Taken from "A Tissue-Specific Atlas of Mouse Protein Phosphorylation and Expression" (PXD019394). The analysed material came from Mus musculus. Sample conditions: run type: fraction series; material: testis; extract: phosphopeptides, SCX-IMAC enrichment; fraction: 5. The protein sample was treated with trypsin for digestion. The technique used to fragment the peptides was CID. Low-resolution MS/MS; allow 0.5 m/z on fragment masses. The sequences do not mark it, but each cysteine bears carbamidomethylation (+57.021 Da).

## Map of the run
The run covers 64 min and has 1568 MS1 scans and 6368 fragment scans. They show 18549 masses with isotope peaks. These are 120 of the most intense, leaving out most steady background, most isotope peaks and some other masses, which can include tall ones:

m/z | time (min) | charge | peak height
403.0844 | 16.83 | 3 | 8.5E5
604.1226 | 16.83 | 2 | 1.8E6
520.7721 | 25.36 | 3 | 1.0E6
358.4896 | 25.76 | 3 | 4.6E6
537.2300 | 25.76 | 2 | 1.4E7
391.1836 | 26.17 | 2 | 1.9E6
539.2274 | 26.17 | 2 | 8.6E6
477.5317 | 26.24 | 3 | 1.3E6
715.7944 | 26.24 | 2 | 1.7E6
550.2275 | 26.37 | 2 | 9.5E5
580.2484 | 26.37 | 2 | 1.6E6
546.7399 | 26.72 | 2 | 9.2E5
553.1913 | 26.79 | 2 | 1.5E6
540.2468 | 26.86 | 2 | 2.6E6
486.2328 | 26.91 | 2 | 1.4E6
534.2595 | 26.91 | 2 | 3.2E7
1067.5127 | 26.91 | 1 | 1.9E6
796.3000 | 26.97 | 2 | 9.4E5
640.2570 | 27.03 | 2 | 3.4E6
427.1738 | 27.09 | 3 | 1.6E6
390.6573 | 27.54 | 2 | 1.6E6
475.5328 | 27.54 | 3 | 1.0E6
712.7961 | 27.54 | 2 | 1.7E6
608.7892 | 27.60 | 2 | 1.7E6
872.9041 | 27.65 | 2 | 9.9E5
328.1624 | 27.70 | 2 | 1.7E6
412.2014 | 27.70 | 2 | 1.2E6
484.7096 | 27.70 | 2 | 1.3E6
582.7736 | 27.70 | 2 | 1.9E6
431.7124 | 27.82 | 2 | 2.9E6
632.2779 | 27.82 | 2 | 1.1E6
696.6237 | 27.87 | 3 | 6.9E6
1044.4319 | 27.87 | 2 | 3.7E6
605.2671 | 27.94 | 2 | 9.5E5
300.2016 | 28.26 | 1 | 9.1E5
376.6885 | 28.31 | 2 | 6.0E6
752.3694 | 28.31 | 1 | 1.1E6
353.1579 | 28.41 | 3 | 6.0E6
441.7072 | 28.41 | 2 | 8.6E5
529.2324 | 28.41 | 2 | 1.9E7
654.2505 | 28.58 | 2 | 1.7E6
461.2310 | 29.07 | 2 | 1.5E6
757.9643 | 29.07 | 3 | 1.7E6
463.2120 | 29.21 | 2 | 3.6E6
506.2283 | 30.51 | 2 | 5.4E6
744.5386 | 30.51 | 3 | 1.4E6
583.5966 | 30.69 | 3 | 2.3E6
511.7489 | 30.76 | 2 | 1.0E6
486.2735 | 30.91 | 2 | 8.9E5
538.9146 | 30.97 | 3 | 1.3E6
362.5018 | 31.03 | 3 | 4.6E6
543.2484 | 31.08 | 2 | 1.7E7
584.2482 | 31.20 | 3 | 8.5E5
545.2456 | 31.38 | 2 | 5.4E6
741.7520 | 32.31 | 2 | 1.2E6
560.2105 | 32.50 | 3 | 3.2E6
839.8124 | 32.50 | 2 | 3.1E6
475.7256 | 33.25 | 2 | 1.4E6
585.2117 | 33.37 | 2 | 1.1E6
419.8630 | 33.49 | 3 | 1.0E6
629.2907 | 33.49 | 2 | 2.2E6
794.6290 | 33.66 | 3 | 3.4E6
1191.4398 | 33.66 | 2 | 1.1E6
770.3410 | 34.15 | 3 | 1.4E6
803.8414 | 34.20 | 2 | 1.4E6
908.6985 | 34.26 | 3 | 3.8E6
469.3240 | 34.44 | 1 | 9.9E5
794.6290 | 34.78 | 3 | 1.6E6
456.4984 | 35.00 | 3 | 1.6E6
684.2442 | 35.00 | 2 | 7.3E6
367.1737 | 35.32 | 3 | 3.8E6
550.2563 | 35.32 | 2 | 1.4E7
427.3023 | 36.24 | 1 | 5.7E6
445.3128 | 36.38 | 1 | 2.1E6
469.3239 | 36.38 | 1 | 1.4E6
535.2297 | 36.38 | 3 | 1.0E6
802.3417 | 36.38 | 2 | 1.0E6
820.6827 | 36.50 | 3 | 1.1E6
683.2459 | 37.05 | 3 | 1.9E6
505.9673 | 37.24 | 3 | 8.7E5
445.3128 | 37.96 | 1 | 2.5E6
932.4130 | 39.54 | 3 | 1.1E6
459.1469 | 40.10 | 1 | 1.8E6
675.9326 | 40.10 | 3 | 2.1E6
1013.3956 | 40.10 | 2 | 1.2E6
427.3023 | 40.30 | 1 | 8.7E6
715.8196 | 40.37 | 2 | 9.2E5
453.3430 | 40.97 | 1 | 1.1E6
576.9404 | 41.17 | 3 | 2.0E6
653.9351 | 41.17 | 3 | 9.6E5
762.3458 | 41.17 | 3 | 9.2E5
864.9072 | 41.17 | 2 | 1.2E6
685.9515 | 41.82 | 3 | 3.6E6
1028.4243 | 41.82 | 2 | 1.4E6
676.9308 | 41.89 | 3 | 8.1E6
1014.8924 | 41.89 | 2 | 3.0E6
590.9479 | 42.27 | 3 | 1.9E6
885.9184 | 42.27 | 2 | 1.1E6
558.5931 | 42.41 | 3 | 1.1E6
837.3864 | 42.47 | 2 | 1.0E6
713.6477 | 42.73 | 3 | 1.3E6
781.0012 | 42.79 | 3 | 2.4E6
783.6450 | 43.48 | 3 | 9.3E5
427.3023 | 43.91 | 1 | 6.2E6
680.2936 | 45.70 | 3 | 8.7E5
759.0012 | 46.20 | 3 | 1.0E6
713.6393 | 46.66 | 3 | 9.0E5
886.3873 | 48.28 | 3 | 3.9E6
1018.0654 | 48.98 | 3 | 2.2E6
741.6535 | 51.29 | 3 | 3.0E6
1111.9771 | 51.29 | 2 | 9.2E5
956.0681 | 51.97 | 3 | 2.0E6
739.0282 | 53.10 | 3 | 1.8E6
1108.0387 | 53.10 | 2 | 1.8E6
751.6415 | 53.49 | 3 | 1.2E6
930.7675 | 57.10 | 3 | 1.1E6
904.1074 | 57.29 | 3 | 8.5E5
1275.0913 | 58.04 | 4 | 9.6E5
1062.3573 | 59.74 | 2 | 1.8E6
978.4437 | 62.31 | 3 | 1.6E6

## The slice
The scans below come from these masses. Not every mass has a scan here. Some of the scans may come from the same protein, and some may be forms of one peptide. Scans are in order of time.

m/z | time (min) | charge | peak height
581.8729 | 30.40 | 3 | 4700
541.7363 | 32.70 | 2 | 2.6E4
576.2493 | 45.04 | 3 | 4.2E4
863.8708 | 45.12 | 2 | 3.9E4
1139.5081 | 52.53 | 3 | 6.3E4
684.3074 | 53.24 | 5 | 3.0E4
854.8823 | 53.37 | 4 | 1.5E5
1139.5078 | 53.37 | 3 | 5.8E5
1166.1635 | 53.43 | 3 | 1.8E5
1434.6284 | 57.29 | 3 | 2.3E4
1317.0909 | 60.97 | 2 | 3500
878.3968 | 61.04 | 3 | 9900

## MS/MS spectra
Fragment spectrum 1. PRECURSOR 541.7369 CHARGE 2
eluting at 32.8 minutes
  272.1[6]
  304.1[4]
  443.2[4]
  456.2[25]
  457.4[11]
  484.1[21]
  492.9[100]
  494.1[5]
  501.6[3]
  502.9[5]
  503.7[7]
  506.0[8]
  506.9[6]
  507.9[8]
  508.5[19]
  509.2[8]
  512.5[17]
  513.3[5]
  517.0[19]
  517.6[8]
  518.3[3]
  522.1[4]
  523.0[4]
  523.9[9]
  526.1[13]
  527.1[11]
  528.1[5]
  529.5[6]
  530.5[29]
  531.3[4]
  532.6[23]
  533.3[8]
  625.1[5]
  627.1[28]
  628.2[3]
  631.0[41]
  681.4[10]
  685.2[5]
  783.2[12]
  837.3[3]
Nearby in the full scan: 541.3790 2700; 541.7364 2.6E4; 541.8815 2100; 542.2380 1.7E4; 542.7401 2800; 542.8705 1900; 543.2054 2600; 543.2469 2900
Fragment annotation:
| m/z | ion |
|---|---|
| 627.1 | y5 |
| 783.2 | y6 |
| 456.2 | b3 |
| 681.4 | b5 |
| 304.1 | y3-H3PO4 |
| 685.2 | y6-H3PO4 |
| 837.3 | b7-H3PO4 |
| 272.1 | a2 |
| 492.9 | precursor-H3PO4++ |
| 532.6 | precursor-H2O++ |
| 628.2 | y5 M+1 |
Ranking: {"WIRPQS[Phospho]SE": "low", "WIRPQSS[Phospho]E": "low"}
These differ only in where the modification sits.
Source protein: Zinc finger CCCH domain-containing protein 14 (Zc3h14, Q8BJ05)

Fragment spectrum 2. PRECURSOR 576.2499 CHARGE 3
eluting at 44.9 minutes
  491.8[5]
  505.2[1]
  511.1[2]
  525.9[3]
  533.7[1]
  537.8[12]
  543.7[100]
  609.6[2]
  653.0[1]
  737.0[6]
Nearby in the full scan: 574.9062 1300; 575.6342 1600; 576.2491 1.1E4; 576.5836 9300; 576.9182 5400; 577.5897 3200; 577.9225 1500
Fragment annotation:
| m/z | ion |
|---|---|
| 525.9 | y8++ |
| 737.0 | y12++ |
| 491.8 | y12+++ |
| 543.7 | precursor-H3PO4+++ |
Ranking: {"SS[Phospho]PASS[Phospho]PELPWRPR": "moderate", "S[Phospho]SPASS[Phospho]PELPWRPR": "very low", "SS[Phospho]PAS[Phospho]SPELPWRPR": "very low"}
These differ only in where the modification sits.
Source protein: Protein FAM53C (Fam53c, Q8BXQ8)

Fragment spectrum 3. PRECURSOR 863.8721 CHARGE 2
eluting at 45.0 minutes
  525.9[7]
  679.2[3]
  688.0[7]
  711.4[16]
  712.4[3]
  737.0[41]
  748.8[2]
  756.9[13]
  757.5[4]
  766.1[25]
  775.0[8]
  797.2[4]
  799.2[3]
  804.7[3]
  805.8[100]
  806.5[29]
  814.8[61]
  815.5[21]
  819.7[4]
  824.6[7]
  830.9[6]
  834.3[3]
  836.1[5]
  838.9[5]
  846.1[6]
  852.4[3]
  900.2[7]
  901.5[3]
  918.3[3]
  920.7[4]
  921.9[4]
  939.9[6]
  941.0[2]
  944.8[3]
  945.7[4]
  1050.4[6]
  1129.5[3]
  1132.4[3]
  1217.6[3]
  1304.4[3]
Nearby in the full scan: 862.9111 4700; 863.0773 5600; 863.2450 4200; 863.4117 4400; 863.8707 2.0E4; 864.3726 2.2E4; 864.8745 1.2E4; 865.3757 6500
Fragment annotation:
| m/z | ion |
|---|---|
| 711.4 | y5 |
| 824.6 | y6 |
| 525.9 | y8++ |
| 1217.6 | y9 |
| 737.0 | y12++ |
| 806.5 | y6-H2O |
| 918.3 | b9-H3PO4 |
| 814.8 | precursor-H3PO4++ |
| 712.4 | y5 M+1 |
Ranking: {"SS[Phospho]PASS[Phospho]PELPWRPR": "moderate", "S[Phospho]SPASS[Phospho]PELPWRPR": "very low"}
These differ only in where the modification sits.
Source protein: Protein FAM53C (Fam53c, Q8BXQ8)

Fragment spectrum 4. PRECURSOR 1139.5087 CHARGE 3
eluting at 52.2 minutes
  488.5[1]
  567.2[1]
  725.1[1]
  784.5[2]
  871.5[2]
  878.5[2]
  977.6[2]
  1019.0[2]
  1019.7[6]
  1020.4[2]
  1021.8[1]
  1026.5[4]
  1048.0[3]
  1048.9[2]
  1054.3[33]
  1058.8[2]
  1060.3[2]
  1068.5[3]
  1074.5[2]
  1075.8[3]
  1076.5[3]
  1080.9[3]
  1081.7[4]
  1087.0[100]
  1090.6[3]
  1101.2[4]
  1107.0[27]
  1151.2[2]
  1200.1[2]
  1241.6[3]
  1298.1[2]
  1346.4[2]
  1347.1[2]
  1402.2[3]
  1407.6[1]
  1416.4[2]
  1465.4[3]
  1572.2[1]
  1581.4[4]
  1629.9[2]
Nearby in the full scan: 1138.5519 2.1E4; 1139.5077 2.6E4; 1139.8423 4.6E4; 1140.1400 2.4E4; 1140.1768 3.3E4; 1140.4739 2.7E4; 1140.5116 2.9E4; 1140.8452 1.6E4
Fragment annotation:
| m/z | ion |
|---|---|
| 784.5 | y7 |
| 871.5 | y8 |
| 1075.8 | y10 |
| 878.5 | y16++ |
| 1026.5 | y18++ |
| 1347.1 | y24++ |
| 1629.9 | y30++ |
| 977.6 | y18-H3PO4++ |
| 1402.2 | y25-H2O++ |
| 1054.3 | y30-H3PO4+++ or y29+++ |
| 1087.0 | y30+++ or b21-H3PO4++ |
| 1107.0 | precursor-H3PO4+++ |
Ranking: {"SAPPAGDEPLAETES[Phospho]ES[Phospho]EAELAGFSPVVDVKK": "moderate", "SAPPAGDEPLAETES[Phospho]ESEAELAGFS[Phospho]PVVDVKK": "very low"}
These differ only in where the modification sits.
Source protein: Reticulophagy regulator 2 (Retreg2, Q6NS82)

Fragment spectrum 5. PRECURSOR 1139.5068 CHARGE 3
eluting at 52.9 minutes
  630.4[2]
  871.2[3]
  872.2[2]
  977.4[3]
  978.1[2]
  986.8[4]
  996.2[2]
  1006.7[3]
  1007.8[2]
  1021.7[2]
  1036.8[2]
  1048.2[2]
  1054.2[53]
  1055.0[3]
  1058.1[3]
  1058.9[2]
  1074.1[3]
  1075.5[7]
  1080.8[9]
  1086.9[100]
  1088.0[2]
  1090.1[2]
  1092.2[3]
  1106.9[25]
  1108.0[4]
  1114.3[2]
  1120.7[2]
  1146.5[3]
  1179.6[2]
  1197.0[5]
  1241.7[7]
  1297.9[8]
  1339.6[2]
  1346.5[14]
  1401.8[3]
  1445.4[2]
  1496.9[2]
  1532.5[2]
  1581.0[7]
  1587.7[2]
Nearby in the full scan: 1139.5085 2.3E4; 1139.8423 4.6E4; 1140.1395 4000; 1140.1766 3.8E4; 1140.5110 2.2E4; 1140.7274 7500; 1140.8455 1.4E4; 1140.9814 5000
Fragment annotation:
| m/z | ion |
|---|---|
| 1075.5 | y10 |
| 1146.5 | y11 |
| 1346.5 | y24++ |
| 1496.9 | y27++ |
| 1532.5 | b15 |
| 977.4 | y18-H3PO4++ |
| 1197.0 | y21-H2O++ |
| 1080.8 | y30-H2O+++ |
| 1054.2 | y30-H3PO4+++ or y29+++ |
| 1086.9 | b21-H3PO4++ or y30+++ |
| 1106.9 | precursor-H3PO4+++ |
Ranking: {"SAPPAGDEPLAETES[Phospho]ES[Phospho]EAELAGFSPVVDVKK": "low", "SAPPAGDEPLAETESES[Phospho]EAELAGFS[Phospho]PVVDVKK": "very low", "SAPPAGDEPLAET[Phospho]ES[Phospho]ESEAELAGFSPVVDVKK": "very low", "SAPPAGDEPLAETES[Phospho]ESEAELAGFS[Phospho]PVVDVKK": "very low"}
These differ only in where the modification sits.
Source protein: Reticulophagy regulator 2 (Retreg2, Q6NS82), if the peptide is right

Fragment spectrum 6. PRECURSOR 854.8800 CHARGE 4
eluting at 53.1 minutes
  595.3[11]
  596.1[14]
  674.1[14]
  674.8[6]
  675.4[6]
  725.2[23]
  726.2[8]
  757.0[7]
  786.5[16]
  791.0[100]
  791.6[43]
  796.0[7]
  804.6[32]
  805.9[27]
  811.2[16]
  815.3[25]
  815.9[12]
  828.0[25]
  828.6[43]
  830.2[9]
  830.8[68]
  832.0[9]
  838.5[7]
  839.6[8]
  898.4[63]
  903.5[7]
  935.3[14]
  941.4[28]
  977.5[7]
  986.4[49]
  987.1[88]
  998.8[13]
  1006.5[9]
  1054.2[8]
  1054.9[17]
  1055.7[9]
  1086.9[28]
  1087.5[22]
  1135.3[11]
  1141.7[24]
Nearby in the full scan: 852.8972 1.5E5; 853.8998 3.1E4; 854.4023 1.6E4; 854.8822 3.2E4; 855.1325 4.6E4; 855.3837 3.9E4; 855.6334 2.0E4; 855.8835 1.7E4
Fragment annotation:
| m/z | ion |
|---|---|
| 1141.7 | y20++ |
| 804.6 | y21+++ |
| 898.4 | y24+++ |
| 941.4 | y25+++ |
| 596.1 | b7 |
| 725.2 | b8 |
| 935.3 | b10 |
| 1006.5 | b11 |
| 1135.3 | b12 |
| 977.5 | y18-H3PO4++ |
| 1054.2 | y30-H3PO4+++ |
| 1086.9 | b21-H2O++ or y30+++ |
| 830.8 | precursor-H3PO4++++ |
| 726.2 | b8 M+1 |
Ranking: {"SAPPAGDEPLAETES[Phospho]ESEAELAGFS[Phospho]PVVDVKK": "very low", "SAPPAGDEPLAETESES[Phospho]EAELAGFS[Phospho]PVVDVKK": "very low", "SAPPAGDEPLAET[Phospho]ESESEAELAGFS[Phospho]PVVDVKK": "very low", "SAPPAGDEPLAETES[Phospho]ES[Phospho]EAELAGFSPVVDVKK": "very low"}
These differ only in where the modification sits.
Source protein: Reticulophagy regulator 2 (Retreg2, Q6NS82), if the peptide is right

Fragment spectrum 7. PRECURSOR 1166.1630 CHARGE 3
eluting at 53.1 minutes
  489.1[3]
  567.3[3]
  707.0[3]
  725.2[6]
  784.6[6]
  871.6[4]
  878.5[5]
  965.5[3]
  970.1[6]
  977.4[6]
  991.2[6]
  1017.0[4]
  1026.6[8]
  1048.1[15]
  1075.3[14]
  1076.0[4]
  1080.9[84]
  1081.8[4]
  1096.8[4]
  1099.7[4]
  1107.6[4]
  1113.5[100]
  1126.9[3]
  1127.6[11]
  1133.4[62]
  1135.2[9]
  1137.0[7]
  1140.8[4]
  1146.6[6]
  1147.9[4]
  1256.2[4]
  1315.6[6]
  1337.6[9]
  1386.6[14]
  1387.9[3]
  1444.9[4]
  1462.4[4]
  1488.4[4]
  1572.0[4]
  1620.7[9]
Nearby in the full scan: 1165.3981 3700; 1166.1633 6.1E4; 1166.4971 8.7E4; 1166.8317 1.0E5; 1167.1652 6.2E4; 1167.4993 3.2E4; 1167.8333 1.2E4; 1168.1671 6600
Fragment annotation:
| m/z | ion |
|---|---|
| 489.1 | y4 |
| 784.6 | y7 |
| 1146.6 | y11 |
| 878.5 | y16++ |
| 1026.6 | y18++ |
| 1386.6 | y24++ |
| 1113.5 | y30+++ |
| 725.2 | b8 |
| 1135.2 | b12 |
| 977.4 | y18-H3PO4++ |
| 1337.6 | y24-H3PO4++ |
| 1488.4 | y27-H3PO4++ |
| 1620.7 | y30-H3PO4++ |
| 1126.9 | b21-H3PO4++ |
| 1075.3 | y29-H2O+++ or y10 |
| 1080.9 | y30-H3PO4+++ or y29+++ |
| 1133.4 | precursor-H3PO4+++ |
Ranking: {"SAPPAGDEPLAET[Phospho]ES[Phospho]ES[Phospho]EAELAGFSPVVDVKK": "moderate"}
Source protein: Reticulophagy regulator 2 (Retreg2, Q6NS82), if the peptide is right

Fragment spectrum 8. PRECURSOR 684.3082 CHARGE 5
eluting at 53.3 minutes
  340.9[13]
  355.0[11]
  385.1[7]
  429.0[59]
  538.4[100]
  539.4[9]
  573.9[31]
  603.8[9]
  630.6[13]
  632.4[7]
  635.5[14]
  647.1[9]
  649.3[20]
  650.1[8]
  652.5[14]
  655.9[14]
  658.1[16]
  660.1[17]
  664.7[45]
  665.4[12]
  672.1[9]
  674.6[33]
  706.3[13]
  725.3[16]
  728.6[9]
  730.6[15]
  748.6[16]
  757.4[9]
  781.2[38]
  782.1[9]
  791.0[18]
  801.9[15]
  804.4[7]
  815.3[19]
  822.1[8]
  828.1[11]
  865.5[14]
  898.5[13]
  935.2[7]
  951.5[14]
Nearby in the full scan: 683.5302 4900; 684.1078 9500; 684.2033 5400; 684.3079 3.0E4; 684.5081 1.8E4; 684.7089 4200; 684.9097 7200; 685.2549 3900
Fragment annotation:
| m/z | ion |
|---|---|
| 538.4 | y10++ |
| 573.9 | y11++ |
| 630.6 | y12++ |
| 730.6 | y14++ |
| 725.3 | b8 |
| 664.7 | precursor-H3PO4^5 |
Ranking: {"SAPPAGDEPLAETES[Phospho]ES[Phospho]EAELAGFSPVVDVKK via the M+1 peak": "very low", "SAPPAGDEPLAET[Phospho]ES[Phospho]ESEAELAGFSPVVDVKK via the M+1 peak": "very low", "SAPPAGDEPLAET[Phospho]ESES[Phospho]EAELAGFSPVVDVKK via the M+1 peak": "very low", "S[Phospho]APPAGDEPLAETES[Phospho]ESEAELAGFSPVVDVKK via the M+1 peak": "very low"}
These differ only in where the modification sits.
Source protein: Reticulophagy regulator 2 (Retreg2, Q6NS82), if the peptide is right

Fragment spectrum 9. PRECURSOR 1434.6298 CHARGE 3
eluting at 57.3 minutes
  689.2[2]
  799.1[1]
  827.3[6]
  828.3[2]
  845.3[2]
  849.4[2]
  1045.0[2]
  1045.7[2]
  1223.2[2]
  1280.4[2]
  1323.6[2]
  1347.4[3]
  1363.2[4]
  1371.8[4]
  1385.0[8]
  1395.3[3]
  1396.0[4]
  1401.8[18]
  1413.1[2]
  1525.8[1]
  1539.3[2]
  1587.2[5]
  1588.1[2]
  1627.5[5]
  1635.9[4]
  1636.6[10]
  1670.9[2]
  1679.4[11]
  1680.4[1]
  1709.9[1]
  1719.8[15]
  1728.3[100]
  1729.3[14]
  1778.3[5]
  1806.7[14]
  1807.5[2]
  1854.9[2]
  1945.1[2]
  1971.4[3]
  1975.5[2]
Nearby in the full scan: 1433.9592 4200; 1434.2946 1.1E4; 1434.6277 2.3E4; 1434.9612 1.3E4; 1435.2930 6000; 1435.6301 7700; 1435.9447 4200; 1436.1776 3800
Fragment annotation:
| m/z | ion |
|---|---|
| 849.4 | y8 |
| 1636.6 | y28++ |
| 1728.3 | y30++ |
| 1806.7 | y32++ |
| 1347.4 | y36+++ |
| 1385.0 | y37+++ |
| 689.2 | b6 |
| 845.3 | b8 |
| 1587.2 | y28-H3PO4++ |
| 1670.9 | y29-H2O++ |
| 1854.9 | y33-H2O++ |
| 1679.4 | y30-H3PO4++ or y29++ |
Ranking: {"FIVTLDGVPSPPGYMS[Phospho]DQEEEMCFEGMKPVNQTSASNK via the M+2 peak": "low", "FIVTLDGVPS[Phospho]PPGYMSDQEEEMCFEGMKPVNQTSASNK via the M+2 peak": "very low", "FIVTLDGVPSPPGY[Phospho]MSDQEEEMCFEGMKPVNQTSASNK via the M+2 peak": "very low", "FIVTLDGVPSPPGYMSDQEEEMCFEGMKPVNQTS[Phospho]ASNK via the M+2 peak": "very low"}
These differ only in where the modification sits.
Source protein: Zinc finger CCCH domain-containing protein 14 (Zc3h14, Q8BJ05), if the peptide is right

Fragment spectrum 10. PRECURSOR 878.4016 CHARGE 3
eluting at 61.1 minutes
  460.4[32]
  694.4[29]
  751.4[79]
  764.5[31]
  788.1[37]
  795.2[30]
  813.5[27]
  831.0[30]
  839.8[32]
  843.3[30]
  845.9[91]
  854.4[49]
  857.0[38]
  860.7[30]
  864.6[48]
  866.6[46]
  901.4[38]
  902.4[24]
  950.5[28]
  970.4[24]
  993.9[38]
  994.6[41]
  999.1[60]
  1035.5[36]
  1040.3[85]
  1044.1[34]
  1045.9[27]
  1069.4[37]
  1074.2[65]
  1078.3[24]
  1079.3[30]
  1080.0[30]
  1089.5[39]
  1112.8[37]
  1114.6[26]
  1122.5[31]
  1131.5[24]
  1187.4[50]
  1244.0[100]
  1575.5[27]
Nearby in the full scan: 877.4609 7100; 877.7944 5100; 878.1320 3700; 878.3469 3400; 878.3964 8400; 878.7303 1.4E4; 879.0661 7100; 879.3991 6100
Fragment annotation:
| m/z | ion |
|---|---|
| 460.4 | y4 |
| 694.4 | y6 |
| 751.4 | y7 |
| 1040.3 | y9 |
| 950.5 | y17++ |
| 993.9 | y18++ |
| 1074.2 | y19++ |
| 1131.5 | y20++ |
| 970.4 | b17++ |
| 1044.1 | b18++ |
| 1187.4 | b21++ |
| 1244.0 | b22++ |
| 1078.3 | b19-H2O++ |
Ranking: {"[Gln->pyro-Glu]-QFLDCSTTQSDLTLCEGFSEALK": "high"}
Source protein: Coiled-coil-helix-coiled-coil-helix domain containing 10 (Chchd10, Q7TNL9)

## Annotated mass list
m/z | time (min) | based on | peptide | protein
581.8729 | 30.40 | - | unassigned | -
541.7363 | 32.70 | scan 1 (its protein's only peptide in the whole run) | WIRPQS[Phospho]SE (site uncertain) | Zc3h14 (rests on one peptide)
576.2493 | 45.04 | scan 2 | SS[Phospho]PASS[Phospho]PELPWRPR (site uncertain) | Fam53c
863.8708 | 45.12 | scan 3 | SS[Phospho]PASS[Phospho]PELPWRPR (site uncertain) | Fam53c
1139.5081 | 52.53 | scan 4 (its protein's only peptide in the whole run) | SAPPAGDEPLAETES[Phospho]ES[Phospho]EAELAGFSPVVDVKK (site uncertain) | Retreg2 (rests on one peptide)
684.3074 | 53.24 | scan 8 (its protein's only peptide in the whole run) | SAPPAGDEPLAETES[Phospho]ES[Phospho]EAELAGFSPVVDVKK via the M+1 peak (only a guess) | Retreg2, if the peptide is right (rests on one peptide)
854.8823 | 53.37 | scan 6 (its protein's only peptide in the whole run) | SAPPAGDEPLAETES[Phospho]ESEAELAGFS[Phospho]PVVDVKK (only a guess) | Retreg2, if the peptide is right (rests on one peptide)
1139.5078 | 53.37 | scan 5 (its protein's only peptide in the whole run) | SAPPAGDEPLAETES[Phospho]ES[Phospho]EAELAGFSPVVDVKK (only a guess) | Retreg2, if the peptide is right (rests on one peptide)
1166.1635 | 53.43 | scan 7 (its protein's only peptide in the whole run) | SAPPAGDEPLAET[Phospho]ES[Phospho]ES[Phospho]EAELAGFSPVVDVKK (uncertain) | Retreg2, if the peptide is right (rests on one peptide)
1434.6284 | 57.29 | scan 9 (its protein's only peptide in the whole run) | FIVTLDGVPSPPGYMS[Phospho]DQEEEMCFEGMKPVNQTSASNK via the M+2 peak (only a guess) | Zc3h14, if the peptide is right (rests on one peptide)
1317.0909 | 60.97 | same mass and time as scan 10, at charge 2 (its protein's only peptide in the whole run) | [Gln->pyro-Glu]-QFLDCSTTQSDLTLCEGFSEALK | Chchd10 (rests on one peptide)
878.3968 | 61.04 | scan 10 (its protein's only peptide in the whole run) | [Gln->pyro-Glu]-QFLDCSTTQSDLTLCEGFSEALK | Chchd10 (rests on one peptide)